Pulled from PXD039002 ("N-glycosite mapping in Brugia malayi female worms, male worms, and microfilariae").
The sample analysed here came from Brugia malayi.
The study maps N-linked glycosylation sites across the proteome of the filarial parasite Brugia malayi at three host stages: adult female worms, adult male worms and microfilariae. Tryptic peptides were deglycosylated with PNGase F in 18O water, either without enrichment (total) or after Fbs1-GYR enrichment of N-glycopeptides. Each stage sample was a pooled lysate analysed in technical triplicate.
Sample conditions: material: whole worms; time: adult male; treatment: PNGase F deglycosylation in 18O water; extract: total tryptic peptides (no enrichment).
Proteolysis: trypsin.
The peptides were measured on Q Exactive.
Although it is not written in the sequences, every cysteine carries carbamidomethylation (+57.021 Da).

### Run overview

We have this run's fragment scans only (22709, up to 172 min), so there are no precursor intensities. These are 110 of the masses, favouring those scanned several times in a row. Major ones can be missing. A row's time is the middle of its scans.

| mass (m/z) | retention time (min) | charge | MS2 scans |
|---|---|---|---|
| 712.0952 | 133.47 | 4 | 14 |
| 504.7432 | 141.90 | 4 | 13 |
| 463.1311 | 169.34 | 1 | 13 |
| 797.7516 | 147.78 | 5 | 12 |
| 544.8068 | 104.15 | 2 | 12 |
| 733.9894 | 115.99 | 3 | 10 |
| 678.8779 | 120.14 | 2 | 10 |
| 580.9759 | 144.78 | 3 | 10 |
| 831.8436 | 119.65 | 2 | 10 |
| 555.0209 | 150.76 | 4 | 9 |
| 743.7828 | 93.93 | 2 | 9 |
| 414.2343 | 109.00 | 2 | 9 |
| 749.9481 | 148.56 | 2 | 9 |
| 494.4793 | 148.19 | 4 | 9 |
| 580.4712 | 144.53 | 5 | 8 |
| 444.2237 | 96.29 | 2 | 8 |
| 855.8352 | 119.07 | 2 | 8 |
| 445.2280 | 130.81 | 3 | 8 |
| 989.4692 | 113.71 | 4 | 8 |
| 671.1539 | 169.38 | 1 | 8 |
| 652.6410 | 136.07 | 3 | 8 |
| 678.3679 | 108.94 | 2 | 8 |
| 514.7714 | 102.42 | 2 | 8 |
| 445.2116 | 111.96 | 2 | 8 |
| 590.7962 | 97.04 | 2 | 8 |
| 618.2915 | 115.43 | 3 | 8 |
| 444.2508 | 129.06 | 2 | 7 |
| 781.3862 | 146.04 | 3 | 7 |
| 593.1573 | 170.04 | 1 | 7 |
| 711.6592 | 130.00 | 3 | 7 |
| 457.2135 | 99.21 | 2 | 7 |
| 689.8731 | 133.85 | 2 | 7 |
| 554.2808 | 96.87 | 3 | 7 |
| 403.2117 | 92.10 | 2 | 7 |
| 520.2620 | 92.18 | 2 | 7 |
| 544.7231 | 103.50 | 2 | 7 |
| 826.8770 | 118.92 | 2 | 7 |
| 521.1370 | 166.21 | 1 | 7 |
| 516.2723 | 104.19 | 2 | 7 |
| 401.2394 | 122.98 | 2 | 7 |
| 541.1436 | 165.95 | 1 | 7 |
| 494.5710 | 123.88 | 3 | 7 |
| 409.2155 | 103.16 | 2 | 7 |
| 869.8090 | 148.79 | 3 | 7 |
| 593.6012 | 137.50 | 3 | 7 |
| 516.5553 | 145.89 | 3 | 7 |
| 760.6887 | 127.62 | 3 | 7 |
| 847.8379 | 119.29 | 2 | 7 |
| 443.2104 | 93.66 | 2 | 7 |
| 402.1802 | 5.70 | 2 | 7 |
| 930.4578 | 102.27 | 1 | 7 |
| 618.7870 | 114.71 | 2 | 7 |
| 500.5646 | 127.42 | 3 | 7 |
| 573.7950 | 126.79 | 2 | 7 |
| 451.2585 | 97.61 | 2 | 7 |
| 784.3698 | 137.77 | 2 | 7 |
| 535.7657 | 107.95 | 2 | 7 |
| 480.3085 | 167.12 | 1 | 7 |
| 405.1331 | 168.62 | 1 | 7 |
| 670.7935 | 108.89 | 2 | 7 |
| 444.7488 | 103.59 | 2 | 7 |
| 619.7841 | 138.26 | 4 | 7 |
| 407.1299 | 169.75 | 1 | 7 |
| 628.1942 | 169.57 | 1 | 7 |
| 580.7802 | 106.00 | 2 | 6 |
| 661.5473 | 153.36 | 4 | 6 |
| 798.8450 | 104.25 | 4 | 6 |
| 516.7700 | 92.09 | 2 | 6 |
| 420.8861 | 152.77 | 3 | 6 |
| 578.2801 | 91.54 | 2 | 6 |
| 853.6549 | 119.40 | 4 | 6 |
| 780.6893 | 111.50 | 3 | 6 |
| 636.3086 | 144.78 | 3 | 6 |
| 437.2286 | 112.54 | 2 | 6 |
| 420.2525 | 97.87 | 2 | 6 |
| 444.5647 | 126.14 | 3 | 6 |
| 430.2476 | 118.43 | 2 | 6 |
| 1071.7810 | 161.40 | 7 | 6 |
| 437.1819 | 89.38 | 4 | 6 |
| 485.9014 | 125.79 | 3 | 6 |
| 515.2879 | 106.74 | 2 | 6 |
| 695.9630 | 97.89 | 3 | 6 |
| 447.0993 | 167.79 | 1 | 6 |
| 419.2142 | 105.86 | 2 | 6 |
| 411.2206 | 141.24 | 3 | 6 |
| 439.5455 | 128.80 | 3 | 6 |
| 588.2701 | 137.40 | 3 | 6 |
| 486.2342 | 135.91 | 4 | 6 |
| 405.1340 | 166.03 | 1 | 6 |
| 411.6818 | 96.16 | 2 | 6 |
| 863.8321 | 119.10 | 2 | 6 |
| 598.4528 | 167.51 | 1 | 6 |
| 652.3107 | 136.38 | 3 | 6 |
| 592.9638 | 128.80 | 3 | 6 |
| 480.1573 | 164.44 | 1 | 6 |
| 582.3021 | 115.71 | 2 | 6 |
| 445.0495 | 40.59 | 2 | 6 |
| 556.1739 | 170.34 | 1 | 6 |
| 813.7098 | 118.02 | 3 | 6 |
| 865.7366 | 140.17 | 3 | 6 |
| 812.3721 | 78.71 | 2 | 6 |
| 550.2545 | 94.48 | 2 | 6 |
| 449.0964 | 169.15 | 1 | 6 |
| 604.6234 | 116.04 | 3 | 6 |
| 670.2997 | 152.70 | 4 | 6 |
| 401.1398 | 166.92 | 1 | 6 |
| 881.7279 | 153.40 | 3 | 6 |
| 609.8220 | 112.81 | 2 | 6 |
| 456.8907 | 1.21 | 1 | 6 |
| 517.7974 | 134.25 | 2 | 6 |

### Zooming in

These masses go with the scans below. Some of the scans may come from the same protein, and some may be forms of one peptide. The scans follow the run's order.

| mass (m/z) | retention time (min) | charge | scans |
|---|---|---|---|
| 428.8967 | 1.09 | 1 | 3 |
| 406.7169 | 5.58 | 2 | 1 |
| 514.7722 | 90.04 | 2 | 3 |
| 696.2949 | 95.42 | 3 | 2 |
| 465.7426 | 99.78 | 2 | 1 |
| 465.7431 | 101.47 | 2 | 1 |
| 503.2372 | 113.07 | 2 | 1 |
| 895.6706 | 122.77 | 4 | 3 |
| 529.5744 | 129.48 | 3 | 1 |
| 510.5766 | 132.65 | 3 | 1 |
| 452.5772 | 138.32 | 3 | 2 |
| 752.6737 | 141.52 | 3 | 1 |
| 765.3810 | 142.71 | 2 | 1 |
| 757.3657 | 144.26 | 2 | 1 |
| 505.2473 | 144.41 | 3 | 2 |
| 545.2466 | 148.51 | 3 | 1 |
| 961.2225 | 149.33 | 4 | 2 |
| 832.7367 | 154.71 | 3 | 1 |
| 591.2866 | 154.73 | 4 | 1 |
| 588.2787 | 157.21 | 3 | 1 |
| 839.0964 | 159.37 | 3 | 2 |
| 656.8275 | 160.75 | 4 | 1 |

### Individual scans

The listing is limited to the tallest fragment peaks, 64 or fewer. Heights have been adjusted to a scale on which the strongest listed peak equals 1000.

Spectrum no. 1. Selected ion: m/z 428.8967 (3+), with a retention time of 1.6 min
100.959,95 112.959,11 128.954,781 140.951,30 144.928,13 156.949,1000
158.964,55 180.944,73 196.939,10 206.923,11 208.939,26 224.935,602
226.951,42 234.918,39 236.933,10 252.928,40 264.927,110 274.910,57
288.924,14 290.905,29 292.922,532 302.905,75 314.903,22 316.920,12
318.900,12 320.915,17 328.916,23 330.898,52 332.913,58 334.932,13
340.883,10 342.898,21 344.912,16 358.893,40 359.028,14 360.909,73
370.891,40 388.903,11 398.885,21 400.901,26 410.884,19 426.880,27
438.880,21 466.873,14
Ions assigned: no assignments
Matches: unidentified

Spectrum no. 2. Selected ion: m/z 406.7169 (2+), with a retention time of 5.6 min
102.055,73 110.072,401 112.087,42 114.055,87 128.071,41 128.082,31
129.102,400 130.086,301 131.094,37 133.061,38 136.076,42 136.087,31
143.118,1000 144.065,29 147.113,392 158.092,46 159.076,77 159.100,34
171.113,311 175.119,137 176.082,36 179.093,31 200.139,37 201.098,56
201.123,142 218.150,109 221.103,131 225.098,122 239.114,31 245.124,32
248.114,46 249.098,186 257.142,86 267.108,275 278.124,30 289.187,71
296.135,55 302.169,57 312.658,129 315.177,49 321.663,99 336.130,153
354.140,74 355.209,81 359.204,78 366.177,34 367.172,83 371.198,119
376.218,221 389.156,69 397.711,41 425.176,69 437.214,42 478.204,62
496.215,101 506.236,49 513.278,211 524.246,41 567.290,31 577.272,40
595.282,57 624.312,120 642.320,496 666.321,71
Ions assigned:
147.113,y1
218.150,y2
289.187,y3
376.218,y4
513.278,y5
257.142,y5++
642.320,y6
321.663,y6++
371.198,y7++
171.113,b2
437.214,b4
524.246,b5
595.282,b6
666.321,b7
129.102,y1-H2O
130.086,y1-NH3
200.139,y2-H2O
201.123,y2-NH3
624.312,y6-H2O
312.658,y6-H2O++
506.236,b5-H2O
577.272,b6-H2O
143.118,a2
567.290,a6
397.711,prec-H2O++
159.076,int(SA)
225.098,int(HS)
239.114,int(EH-CO)
249.098,int(EH-H2O)
267.108,int(EH)
278.124,int(HSA-H2O)
296.135,int(HSA)
336.130,int(EHS-H2O)
354.140,int(EHS)
366.177,int(VEH)
367.172,int(HSAA)
425.176,int(EHSA)
102.055,imm. E
110.072,imm. H
Matches:
  AVEHSAAK (almost certain)

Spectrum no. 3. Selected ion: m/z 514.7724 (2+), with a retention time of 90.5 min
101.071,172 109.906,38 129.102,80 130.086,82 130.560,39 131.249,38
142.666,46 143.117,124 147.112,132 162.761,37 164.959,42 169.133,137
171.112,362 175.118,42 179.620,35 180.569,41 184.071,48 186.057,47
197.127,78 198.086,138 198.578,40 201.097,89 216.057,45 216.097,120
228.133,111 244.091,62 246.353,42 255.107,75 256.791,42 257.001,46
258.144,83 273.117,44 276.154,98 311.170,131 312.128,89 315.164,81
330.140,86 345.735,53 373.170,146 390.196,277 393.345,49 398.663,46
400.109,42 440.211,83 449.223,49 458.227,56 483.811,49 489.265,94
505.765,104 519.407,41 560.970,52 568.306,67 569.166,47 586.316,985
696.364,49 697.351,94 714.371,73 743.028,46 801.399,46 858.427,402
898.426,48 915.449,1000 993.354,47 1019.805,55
Ions assigned:
147.112,y1
276.154,y2
390.196,y3
489.265,y4
586.316,y5
714.371,y6
801.399,y7
858.427,y8
915.449,y9
458.227,y9++
171.112,b2
228.133,b3
315.164,b4
129.102,y1-H2O
130.086,y1-NH3
258.144,y2-H2O
373.170,y3-NH3
568.306,y5-H2O
696.364,y6-H2O
697.351,y6-NH3
898.426,y9-NH3
449.223,y9-H2O++
143.117,a2
505.765,prec-H2O++
169.133,int(PV-CO)
197.127,int(PV)
198.086,int(SQ-H2O)
216.097,int(SQ)
244.091,int(NE)
255.107,int(GSQ-H2O)
273.117,int(GSQ)
311.170,int(PVN)
330.140,int(GGSQ)
440.211,int(PVNE)
101.071,imm. Q
Matches:
  IGGSQPVNEK (almost certain)

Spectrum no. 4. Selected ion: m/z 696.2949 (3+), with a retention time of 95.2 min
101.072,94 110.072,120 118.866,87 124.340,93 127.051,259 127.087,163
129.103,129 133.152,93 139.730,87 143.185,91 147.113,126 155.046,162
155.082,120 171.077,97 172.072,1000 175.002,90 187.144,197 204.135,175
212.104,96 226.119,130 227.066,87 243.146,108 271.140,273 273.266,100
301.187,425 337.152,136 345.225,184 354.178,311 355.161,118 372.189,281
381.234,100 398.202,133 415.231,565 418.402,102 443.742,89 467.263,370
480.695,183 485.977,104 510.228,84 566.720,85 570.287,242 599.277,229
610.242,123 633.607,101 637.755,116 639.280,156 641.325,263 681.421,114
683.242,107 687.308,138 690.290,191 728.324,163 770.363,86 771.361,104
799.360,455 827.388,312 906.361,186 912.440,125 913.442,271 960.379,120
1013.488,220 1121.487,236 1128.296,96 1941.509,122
Ions assigned: no assignments
Matches: not identified

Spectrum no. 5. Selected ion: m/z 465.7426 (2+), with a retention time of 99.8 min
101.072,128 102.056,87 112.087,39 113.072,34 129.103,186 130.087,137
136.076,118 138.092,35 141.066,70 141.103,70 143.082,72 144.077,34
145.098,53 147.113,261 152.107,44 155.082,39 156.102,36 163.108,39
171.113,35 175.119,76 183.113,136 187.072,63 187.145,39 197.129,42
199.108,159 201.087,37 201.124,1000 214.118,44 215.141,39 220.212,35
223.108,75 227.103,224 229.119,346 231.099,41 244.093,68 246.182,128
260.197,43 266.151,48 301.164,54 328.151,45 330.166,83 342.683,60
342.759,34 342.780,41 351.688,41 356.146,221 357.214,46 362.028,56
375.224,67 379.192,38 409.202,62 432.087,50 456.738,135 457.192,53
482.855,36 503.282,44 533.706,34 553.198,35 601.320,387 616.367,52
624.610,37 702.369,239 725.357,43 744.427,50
Ions assigned:
147.113,y1
246.182,y2
375.224,y3
601.320,y5
301.164,y5++
702.369,y6
351.688,y6++
229.119,b2
330.166,b3
129.103,y1-H2O
130.087,y1-NH3
357.214,y3-H2O
342.683,y6-H2O++
201.124,a2
456.738,prec-H2O++
171.113,int(TP-CO)
187.145,int(LT-CO)
197.129,int(LT-H2O)
199.108,int(TP)
215.141,int(LT)
227.103,int(PE)
328.151,int(TPE)
356.146,int(PEE)
457.192,int(TPEE)
102.056,imm. E
Matches:
  DLTPEEVK (almost certain)

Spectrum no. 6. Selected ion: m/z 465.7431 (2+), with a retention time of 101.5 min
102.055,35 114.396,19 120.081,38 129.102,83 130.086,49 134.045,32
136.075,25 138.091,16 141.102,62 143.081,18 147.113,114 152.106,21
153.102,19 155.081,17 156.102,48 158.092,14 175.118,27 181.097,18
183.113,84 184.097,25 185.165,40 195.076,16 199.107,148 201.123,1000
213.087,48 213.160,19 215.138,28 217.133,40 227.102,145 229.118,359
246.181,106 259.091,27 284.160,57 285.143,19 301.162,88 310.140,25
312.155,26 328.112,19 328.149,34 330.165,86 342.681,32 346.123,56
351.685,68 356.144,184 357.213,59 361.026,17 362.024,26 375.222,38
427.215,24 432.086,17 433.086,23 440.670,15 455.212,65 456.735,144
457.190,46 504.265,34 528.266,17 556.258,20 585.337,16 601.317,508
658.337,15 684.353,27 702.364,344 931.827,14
The same precursor as scan 5, but 2 min later. The peaks in common include scan 5's b3, y1, y2, y3, y5, y5++, y6 and y6++.
Ions assigned:
147.113,y1
246.181,y2
375.222,y3
504.265,y4
601.317,y5
301.162,y5++
702.364,y6
351.685,y6++
229.118,b2
330.165,b3
427.215,b4
556.258,b5
129.102,y1-H2O
130.086,y1-NH3
357.213,y3-H2O
684.353,y6-H2O
342.681,y6-H2O++
312.155,b3-H2O
201.123,a2
528.266,a5
456.735,prec-H2O++
181.097,int(TP-H2O)
199.107,int(TP)
215.138,int(LT)
227.102,int(PE)
259.091,int(EE)
310.140,int(TPE-H2O)
328.149,int(TPE)
356.144,int(PEE)
455.212,int(PEEV)
457.190,int(TPEE)
102.055,imm. E
Matches:
  DLTPEEVK (almost certain)

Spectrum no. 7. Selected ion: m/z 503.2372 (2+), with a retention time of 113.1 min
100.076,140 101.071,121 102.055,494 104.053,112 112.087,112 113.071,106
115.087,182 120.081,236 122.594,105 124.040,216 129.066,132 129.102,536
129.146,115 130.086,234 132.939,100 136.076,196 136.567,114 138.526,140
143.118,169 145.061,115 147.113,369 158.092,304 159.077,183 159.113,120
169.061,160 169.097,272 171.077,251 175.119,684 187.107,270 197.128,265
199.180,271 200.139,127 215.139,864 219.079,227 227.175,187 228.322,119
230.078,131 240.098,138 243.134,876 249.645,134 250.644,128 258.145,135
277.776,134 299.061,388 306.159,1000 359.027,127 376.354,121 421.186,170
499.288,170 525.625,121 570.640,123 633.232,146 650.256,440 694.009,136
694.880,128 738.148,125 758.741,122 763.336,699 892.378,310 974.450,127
Ions assigned:
175.119,y1
306.159,y2
421.186,y3
650.256,y5
763.336,y6
892.378,y7
243.134,b2
158.092,y1-NH3
633.232,y5-NH3
215.139,a2
102.055,imm. E
104.053,imm. M
112.087,imm. R-NH3
Matches:
  IEINDDMR (almost certain)

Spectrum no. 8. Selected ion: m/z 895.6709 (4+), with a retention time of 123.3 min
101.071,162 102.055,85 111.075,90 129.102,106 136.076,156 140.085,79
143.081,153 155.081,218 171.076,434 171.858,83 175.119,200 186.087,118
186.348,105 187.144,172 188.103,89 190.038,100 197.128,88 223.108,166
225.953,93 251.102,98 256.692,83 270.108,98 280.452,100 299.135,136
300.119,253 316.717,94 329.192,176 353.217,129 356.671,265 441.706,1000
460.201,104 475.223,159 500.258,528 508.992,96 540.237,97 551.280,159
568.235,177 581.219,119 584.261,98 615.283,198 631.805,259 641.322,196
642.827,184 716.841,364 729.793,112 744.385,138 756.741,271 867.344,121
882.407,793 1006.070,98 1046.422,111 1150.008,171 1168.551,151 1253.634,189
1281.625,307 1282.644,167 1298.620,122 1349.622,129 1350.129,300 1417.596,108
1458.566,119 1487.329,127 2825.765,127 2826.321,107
Ions assigned: no assignments
Matches: no confident match

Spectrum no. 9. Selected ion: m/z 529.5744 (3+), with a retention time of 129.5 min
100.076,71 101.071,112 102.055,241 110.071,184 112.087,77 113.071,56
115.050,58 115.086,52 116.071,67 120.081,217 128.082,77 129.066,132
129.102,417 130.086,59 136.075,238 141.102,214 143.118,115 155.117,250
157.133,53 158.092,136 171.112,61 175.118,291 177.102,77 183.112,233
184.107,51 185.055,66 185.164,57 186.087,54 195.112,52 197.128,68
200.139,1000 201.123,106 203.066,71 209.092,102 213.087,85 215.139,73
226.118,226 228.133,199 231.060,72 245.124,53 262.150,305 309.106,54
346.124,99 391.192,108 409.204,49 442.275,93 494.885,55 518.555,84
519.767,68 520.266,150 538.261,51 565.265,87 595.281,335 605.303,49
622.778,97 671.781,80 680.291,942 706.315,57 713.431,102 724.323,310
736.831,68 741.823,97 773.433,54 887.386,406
Ions assigned:
175.118,y1
262.150,y2
391.192,y3
538.261,y4
595.281,y5
724.323,y6
887.386,y7
565.265,y9++
622.778,y10++
680.291,y11++
736.831,y12++
228.133,b2
158.092,y1-NH3
245.124,y2-NH3
706.315,y6-H2O
671.781,y11-NH3++
200.139,a2
203.066,int(DD-CO)
231.060,int(DD)
102.055,imm. E
112.087,imm. R-NH3
120.081,imm. F
136.075,imm. Y
Matches:
  NIDDNKYEGFESR (almost certain)

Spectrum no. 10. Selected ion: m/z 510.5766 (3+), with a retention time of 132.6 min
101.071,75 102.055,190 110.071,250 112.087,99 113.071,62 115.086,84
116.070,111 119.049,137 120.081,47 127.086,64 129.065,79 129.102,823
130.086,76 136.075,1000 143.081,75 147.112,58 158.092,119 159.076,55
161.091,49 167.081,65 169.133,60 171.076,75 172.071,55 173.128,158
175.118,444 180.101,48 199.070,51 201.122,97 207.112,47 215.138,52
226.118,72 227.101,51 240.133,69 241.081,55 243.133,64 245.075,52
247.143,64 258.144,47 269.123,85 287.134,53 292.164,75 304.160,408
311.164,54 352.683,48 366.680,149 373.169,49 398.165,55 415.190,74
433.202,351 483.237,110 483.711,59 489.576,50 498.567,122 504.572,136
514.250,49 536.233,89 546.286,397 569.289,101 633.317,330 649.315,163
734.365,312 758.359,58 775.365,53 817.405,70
Ions assigned:
175.118,y1
304.160,y2
433.202,y3
546.286,y4
633.317,y5
734.365,y6
292.164,b2
536.233,b4
649.315,b5
158.092,y1-NH3
287.134,y2-NH3
415.190,y3-H2O
817.405,y7-CH4SO
483.711,b8-H2O++
504.572,prec-H2O+++
173.128,int(SL-CO)
201.122,int(SL)
215.138,int(LE-CO)
240.133,int(KE-H2O)
243.133,int(LE)
245.075,int(ED)
258.144,int(KE)
373.169,int(KED)
102.055,imm. E
112.087,imm. R-NH3
136.075,imm. Y
Matches:
  YKEDLM(ox)TSLEER (almost certain)

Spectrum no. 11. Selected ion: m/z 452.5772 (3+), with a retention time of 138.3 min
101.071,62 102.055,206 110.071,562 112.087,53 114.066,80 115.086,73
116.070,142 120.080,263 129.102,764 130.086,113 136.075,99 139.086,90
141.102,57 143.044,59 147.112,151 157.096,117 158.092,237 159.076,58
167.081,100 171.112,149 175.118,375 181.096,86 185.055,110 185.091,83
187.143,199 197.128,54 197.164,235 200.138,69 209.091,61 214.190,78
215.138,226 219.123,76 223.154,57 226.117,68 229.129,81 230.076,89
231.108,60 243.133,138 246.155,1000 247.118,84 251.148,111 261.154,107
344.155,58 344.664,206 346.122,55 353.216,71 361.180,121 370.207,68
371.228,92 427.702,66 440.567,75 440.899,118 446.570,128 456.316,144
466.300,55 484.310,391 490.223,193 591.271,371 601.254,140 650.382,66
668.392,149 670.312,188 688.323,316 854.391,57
Ions assigned:
175.118,y1
246.155,y2
361.180,y3
181.096,y3++
490.223,y4
591.271,y5
688.323,y6
344.664,y6++
371.228,b3
484.310,b4
668.392,b6
158.092,y1-NH3
229.129,y2-NH3
344.155,y3-NH3
670.312,y6-H2O
854.391,y8-H2O
427.702,y8-H2O++
353.216,b3-H2O
466.300,b4-H2O
650.382,b6-H2O
214.190,a2
456.316,a4
446.570,prec-H2O+++
157.096,int(PS-CO)
167.081,int(PS-H2O)
185.091,int(PS)
215.138,int(IE-CO)
243.133,int(IE)
346.122,int(TED)
102.055,imm. E
112.087,imm. R-NH3
Matches:
  KIELPSPTEDAR (almost certain)

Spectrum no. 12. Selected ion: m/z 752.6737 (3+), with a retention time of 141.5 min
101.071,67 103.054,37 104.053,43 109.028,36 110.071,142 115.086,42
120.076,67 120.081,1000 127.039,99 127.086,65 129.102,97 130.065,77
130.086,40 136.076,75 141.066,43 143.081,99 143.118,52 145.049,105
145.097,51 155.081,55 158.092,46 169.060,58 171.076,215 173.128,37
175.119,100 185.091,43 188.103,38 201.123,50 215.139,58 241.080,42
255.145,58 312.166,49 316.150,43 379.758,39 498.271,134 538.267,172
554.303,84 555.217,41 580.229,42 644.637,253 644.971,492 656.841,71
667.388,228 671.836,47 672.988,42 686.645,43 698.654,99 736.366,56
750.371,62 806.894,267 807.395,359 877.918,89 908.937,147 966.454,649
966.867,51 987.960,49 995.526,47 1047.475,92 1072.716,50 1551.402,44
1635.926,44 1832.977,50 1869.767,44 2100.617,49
Ions assigned: no assignments
Matches: no peptide assigned

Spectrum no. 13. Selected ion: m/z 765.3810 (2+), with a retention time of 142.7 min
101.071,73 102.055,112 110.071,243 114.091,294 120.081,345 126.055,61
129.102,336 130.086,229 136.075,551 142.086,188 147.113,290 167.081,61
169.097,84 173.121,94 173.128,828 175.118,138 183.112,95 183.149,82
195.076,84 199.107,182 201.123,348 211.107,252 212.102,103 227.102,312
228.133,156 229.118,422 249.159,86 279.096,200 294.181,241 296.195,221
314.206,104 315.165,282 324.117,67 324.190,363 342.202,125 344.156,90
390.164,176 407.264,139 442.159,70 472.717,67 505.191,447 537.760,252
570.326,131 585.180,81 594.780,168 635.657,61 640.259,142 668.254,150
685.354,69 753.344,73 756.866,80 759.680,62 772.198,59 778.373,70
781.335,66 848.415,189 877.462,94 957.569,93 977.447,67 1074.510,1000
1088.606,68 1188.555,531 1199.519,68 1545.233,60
Ions assigned:
147.113,y1
294.181,y2
407.264,y3
570.326,y4
685.354,y5
848.415,y6
1074.510,y8
537.760,y8++
1188.555,y9
594.780,y9++
142.086,b1
229.118,b2
342.202,b3
129.102,y1-H2O
130.086,y1-NH3
211.107,b2-H2O
324.190,b3-H2O
114.091,a1
201.123,a2
314.206,a3
756.866,prec-NH3++
199.107,int(PE-CO)
212.102,int(NP)
227.102,int(PE)
228.133,int(IN)
279.096,int(YD)
315.165,int(SIN)
390.164,int(PEY)
442.159,int(YDY)
505.191,int(PEYD)
668.254,int(PEYDY)
781.335,int(PEYDYL)
102.055,imm. E
120.081,imm. F
136.075,imm. Y
Matches:
  (ac)-VSINPEYDYLFK (almost certain)

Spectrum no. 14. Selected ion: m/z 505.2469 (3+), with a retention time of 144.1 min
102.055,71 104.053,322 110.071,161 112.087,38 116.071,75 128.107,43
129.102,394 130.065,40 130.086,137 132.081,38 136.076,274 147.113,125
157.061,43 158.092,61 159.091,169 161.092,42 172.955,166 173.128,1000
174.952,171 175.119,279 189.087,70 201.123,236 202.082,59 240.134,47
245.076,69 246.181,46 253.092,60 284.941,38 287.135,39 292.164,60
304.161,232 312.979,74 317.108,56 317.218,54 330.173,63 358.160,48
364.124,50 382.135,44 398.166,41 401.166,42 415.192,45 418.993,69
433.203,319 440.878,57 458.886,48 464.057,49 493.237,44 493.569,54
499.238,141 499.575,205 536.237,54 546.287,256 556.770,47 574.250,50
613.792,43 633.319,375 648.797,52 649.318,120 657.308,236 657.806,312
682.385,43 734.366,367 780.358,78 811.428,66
Relative to scan 10, this peptide measures about 15.99 Da lighter. The peaks in common include scan 10's b4, b5, y1, y2, y3, y4, y5 and y6.
Ions assigned:
175.119,y1
304.161,y2
433.203,y3
546.287,y4
633.319,y5
734.366,y6
292.164,b2
536.237,b4
649.318,b5
780.358,b6
158.092,y1-NH3
287.135,y2-NH3
415.192,y3-H2O
499.238,prec-H2O+++
358.160,int(EDL)
102.055,imm. E
104.053,imm. M
112.087,imm. R-NH3
136.076,imm. Y
499.575,prec-H2O+++ isotope
Matches:
  YKEDLMTSLEER (almost certain)

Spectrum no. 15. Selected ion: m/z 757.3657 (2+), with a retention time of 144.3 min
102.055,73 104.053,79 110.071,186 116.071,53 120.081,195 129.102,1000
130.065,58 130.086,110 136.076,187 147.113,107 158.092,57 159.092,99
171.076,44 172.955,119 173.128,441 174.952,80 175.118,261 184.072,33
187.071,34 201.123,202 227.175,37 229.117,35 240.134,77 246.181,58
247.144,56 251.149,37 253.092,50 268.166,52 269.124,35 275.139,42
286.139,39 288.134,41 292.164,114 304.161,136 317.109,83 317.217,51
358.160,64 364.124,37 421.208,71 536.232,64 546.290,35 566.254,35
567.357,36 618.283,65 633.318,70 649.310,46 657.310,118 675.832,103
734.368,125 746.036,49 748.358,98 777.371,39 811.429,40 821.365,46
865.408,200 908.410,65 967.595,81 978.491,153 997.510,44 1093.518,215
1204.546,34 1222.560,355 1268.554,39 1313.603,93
Same neutral mass as scan 14, at another charge and at about the same time. Recurring here: that scan's b2, b4, y1, y2, y4, y5 and y6.
Ions assigned:
175.118,y1
304.161,y2
546.290,y4
633.318,y5
734.368,y6
865.408,y7
978.491,y8
1093.518,y9
1222.560,y10
675.832,y11++
292.164,b2
421.208,b3
536.232,b4
158.092,y1-NH3
1204.546,y10-H2O
275.139,b2-NH3
748.358,prec-H2O++
358.160,int(EDL)
102.055,imm. E
104.053,imm. M
136.076,imm. Y
Matches:
  YKEDLMTSLEER (almost certain)

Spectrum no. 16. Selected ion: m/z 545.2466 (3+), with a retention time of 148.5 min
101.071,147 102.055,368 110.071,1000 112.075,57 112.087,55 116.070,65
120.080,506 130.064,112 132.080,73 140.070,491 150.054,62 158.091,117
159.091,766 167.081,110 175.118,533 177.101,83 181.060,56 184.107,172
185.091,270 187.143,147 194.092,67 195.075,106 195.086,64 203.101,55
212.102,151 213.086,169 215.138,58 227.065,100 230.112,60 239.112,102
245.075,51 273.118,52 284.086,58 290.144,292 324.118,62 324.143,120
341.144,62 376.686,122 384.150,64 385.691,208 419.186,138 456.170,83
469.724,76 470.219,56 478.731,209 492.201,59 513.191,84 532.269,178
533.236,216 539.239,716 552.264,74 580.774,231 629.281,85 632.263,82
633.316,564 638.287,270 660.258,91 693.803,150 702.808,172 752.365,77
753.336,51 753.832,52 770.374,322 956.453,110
Ions assigned:
175.118,y1
290.144,y2
419.186,y3
532.269,y4
633.316,y5
770.374,y6
385.691,y6++
956.453,y7
478.731,y7++
552.264,y8++
580.774,y9++
638.287,y10++
702.808,y11++
753.336,y12++
230.112,b2
158.091,y1-NH3
273.118,y2-NH3
752.365,y6-H2O
376.686,y6-H2O++
469.724,y7-H2O++
470.219,y7-NH3++
629.281,y10-H2O++
693.803,y11-H2O++
212.102,b2-H2O
213.086,b2-NH3
341.144,b3-H2O
456.170,b4-H2O
513.191,b5-H2O
660.258,b6-H2O
492.201,b8-H2O++
101.071,a1
539.239,prec-H2O+++
187.143,int(TI-CO)
215.138,int(TI)
227.065,int(ED-H2O)
239.112,int(HT)
245.075,int(ED)
324.143,int(WH)
102.055,imm. E
110.071,imm. H
112.087,imm. R-NH3
120.080,imm. F
159.091,imm. W
753.832,y12++ isotope
Matches:
  QTEDGFWHTIEDR (almost certain)

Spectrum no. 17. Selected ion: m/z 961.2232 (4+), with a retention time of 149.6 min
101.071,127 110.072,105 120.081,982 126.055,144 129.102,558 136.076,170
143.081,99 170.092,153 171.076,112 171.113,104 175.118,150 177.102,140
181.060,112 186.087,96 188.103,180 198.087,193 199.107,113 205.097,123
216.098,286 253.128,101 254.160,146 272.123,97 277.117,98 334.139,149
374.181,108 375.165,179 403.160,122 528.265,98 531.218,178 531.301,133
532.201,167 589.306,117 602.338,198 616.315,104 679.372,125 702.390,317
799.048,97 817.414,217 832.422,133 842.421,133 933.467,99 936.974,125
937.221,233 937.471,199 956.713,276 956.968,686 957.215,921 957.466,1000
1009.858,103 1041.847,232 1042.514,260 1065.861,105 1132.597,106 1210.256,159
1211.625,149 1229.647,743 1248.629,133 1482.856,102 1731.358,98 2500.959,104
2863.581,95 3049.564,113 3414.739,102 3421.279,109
Ions assigned: no assignments
Matches: not identified

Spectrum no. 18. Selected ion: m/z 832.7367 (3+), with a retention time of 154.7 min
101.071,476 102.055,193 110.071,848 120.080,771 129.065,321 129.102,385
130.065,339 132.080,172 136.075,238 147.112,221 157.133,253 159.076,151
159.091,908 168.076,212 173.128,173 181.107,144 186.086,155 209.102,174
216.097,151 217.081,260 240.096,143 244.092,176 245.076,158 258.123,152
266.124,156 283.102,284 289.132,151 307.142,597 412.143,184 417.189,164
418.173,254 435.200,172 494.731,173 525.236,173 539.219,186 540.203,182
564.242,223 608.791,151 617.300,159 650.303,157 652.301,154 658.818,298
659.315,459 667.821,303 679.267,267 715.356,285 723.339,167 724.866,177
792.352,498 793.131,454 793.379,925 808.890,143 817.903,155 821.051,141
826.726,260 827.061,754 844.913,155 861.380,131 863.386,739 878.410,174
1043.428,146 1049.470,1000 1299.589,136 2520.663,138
Ions assigned:
147.112,y1
307.142,y2
435.200,y3
564.242,y4
679.267,y5
792.352,y6
863.386,y7
1049.470,y8
525.236,y8++
186.086,b2
878.410,b8
617.300,b11++
667.821,b12++
129.102,y1-H2O
289.132,y2-H2O
417.189,y3-H2O
418.173,y3-NH3
168.076,b2-H2O
283.102,b3-NH3
412.143,b4-NH3
539.219,b5-H2O
540.203,b5-NH3
652.301,b6-H2O
723.339,b7-H2O
861.380,b8-NH3
494.731,b9-H2O++
608.791,b11-NH3++
658.818,b12-H2O++
659.315,b12-NH3++
715.356,b13-H2O++
808.890,b14-NH3++
101.071,a1
826.726,prec-H2O+++
827.061,prec-NH3+++
181.107,int(AH-CO)
209.102,int(AH)
216.097,int(NT)
217.081,int(DE-CO)
244.092,int(NE)
245.076,int(DE)
258.123,int(WA)
266.124,int(HQ)
102.055,imm. E
110.071,imm. H
159.091,imm. W
Matches:
  QGNEQLAHQLNTLWAIDEQCK (almost certain)

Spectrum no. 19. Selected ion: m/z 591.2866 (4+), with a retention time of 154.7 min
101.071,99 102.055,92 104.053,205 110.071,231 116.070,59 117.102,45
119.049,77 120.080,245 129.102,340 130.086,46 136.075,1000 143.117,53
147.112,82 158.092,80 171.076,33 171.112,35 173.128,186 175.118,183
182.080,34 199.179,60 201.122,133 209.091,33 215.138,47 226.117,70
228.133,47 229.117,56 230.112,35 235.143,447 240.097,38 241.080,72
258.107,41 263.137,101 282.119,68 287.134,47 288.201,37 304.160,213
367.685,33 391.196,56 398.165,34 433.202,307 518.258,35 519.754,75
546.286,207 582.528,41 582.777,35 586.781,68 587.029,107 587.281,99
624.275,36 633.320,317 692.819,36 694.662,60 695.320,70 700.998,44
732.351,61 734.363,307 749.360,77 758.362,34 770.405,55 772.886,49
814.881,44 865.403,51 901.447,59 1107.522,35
Compared with scan 14, the neutral mass is about 848.40 Da heavier. Recurring here: scan 14's y1, y2, y3, y4, y5 and y6.
Ions assigned:
175.118,y1
304.160,y2
433.202,y3
546.286,y4
633.320,y5
734.363,y6
367.685,y6++
865.403,y7
263.137,b2
391.196,b3
692.819,b11++
749.360,b12++
814.881,b13++
158.092,y1-NH3
287.134,y2-NH3
235.143,a2
586.781,prec-H2O++++
587.029,prec-NH3++++
173.128,int(SL-CO)
201.122,int(SL)
228.133,int(VQ)
229.117,int(DL)
230.112,int(QE-CO)
240.097,int(QE-H2O)
258.107,int(QE)
101.071,imm. Q
102.055,imm. E
104.053,imm. M
136.075,imm. Y
587.281,prec-NH3++++ isotope
Matches:
  YVQESNKYKEDLMTSLEER (almost certain)

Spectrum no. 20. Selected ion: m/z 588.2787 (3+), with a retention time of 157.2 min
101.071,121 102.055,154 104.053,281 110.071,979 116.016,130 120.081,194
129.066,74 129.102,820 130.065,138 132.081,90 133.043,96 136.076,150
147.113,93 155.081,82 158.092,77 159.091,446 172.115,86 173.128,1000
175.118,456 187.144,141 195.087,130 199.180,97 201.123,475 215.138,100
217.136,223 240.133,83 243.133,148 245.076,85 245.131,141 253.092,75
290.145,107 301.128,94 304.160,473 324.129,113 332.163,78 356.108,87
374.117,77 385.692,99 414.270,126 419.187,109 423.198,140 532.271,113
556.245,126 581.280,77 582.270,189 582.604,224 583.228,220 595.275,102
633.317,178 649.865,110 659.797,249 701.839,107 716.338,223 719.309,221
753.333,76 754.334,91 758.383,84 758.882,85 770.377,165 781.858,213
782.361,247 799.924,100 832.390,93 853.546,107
Ions assigned:
175.118,y1
290.145,y2
419.187,y3
532.271,y4
633.317,y5
770.377,y6
385.692,y6++
753.333,y12++
158.092,y1-NH3
240.133,b2-NH3
120.081,b2-H2O++
556.245,b9-H2O++
582.270,prec-NH3+++
101.071,imm. Q
102.055,imm. E
110.071,imm. H
159.091,imm. W
582.604,prec-NH3+++ isotope
Matches:
  KQTEDGFWHTIEDR isolated at M+1 (almost certain)

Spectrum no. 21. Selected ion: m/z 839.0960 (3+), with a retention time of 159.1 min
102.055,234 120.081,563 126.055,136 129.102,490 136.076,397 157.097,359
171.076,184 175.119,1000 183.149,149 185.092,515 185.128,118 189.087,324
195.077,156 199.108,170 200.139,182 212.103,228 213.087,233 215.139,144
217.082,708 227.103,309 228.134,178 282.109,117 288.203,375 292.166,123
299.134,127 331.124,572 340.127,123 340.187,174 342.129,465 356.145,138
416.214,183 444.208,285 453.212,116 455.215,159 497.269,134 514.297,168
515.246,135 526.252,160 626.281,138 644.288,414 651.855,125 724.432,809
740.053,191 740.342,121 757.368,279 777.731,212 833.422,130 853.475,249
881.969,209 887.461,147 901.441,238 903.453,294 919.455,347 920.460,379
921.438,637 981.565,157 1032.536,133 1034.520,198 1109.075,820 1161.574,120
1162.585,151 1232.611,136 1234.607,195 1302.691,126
Ions assigned:
175.119,y1
288.203,y2
514.297,y4
724.432,y6
853.475,y7
981.565,y8
1302.691,y11
651.855,y11++
881.969,y15++
1109.075,y19++
777.731,y20+++
185.092,b2
299.134,b3
497.269,y4-NH3
282.109,b3-NH3
919.455,b9-H2O
157.097,a2
833.422,prec-NH3+++
340.187,int(EPI)
342.129,int(PDE)
455.215,int(PDEI)
526.252,int(PDEIA)
102.055,imm. E
120.081,imm. F
136.076,imm. Y
920.460,b9-H2O isotope
Matches:
  SPNPDEIALFESAYKEPIPEIR (highly likely)

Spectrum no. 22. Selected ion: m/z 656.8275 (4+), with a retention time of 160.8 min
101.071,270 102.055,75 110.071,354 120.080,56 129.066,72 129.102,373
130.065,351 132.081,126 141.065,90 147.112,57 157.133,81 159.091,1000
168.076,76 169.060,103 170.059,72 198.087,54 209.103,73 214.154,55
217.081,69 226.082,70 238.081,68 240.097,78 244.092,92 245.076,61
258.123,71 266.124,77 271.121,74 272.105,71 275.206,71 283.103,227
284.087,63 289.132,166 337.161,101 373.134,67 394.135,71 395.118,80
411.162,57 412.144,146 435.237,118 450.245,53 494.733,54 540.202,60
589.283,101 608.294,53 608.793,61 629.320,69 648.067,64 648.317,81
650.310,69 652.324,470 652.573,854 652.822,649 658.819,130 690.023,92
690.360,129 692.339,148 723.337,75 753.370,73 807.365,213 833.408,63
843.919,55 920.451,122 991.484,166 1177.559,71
Against scan 18, this peptide measures about 128.09 Da heavier. Shared peaks include that scan's y1. Shifted by that mass: scan 18's y2 to 435.237 (y3 here), y4 to 692.339 (y5 here), y5 to 807.365 (y6 here), y6 to 920.451 (y7 here), y7 to 991.484 (y8 here).
Ions assigned:
147.112,y1
275.206,y2
435.237,y3
692.339,y5
807.365,y6
920.451,y7
991.484,y8
1177.559,y9
589.283,y9++
753.370,y12++
652.324,y16+++
690.023,y17+++
129.102,y1-H2O
168.076,b2-H2O
169.060,b2-NH3
283.103,b3-NH3
411.162,b4-H2O
412.144,b4-NH3
540.202,b5-NH3
723.337,b7-H2O
494.733,b9-H2O++
608.294,b11-H2O++
608.793,b11-NH3++
658.819,b12-H2O++
843.919,b15-H2O++
101.071,a1
652.573,prec-NH3++++
209.103,int(AH)
217.081,int(DE-CO)
226.082,int(NE-H2O)
244.092,int(NE)
245.076,int(DE)
258.123,int(WA)
266.124,int(HQ)
289.132,int(CK)
337.161,int(AHQ)
373.134,int(DEQ)
450.245,int(QLAH)
102.055,imm. E
110.071,imm. H
159.091,imm. W
652.822,prec-NH3++++ isotope
690.360,y17+++ isotope
Matches:
  QGNEQLAHQLNTLWAIDEQCKK (almost certain)

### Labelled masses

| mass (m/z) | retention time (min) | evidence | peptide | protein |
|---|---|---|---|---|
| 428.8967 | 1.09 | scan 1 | no label | - |
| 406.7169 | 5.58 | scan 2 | AVEHSAAK | bma-rab-1 |
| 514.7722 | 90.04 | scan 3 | IGGSQPVNEK | bma-rab-1 |
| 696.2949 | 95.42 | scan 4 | no label | - |
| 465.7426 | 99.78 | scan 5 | DLTPEEVK | Bm3738 (A0A0H5S9V5) |
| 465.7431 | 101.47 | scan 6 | DLTPEEVK | Bm3738 (A0A0H5S9V5) |
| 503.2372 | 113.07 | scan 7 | IEINDDMR | Bm8928 (A0A0I9N412) |
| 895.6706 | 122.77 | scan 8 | no label | - |
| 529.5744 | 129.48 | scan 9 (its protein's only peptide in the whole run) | NIDDNKYEGFESR | Bma-ttll-12 (rests on one peptide) |
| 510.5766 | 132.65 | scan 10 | YKEDLM(ox)TSLEER | Bm3738 (A0A0H5S9V5) |
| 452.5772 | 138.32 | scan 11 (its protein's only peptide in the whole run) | KIELPSPTEDAR | bma-rpt-5 (rests on one peptide) |
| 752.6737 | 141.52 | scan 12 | no label | - |
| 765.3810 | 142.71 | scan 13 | (ac)-VSINPEYDYLFK | bma-rab-1 |
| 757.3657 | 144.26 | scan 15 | YKEDLMTSLEER | Bm3738 (A0A0H5S9V5) |
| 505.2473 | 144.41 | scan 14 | YKEDLMTSLEER | Bm3738 (A0A0H5S9V5) |
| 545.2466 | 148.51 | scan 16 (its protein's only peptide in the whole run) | QTEDGFWHTIEDR | Bma-elb-1 (rests on one peptide) |
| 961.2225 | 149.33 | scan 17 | no label | - |
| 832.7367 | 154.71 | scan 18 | QGNEQLAHQLNTLWAIDEQCK | Bm8928 (A0A0I9N412) |
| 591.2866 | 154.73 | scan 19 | YVQESNKYKEDLMTSLEER | Bm3738 (A0A0H5S9V5) |
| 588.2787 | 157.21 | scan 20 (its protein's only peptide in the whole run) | KQTEDGFWHTIEDR isolated at M+1 | Bma-elb-1 (rests on one peptide) |
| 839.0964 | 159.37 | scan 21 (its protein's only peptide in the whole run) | SPNPDEIALFESAYKEPIPEIR | Bm6201 (A0A0H5S906) (rests on one peptide) |
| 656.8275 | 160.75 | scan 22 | QGNEQLAHQLNTLWAIDEQCKK | Bm8928 (A0A0I9N412) |

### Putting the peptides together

- Scans 2, 3 and 13: 3 peptides of BMA-RAB-1 (bma-rab-1, A0A0H5S8N4). These scans cover residues 2-13, 133-140 and 190-199 of its 205 residues.
- Scans 5, 6, 10, 14, 15 and 19: 3 peptides of Bm3738 (Bm1_42885, A0A0H5S9V5). These scans cover residues 69-87 and 151-158 of its 233 residues.
- Scans 7, 18 and 22: 3 peptides of Bm8928 (Bm8928, A0A0I9N412). These scans cover residues 105-126 and 195-202 of its 232 residues.
- Scans 16 and 20: 2 peptides of Ubiquitin-like domain-containing protein (Bma-elb-1, A0A4E9F7E9). These scans cover residues 59-72 of its 129 residues.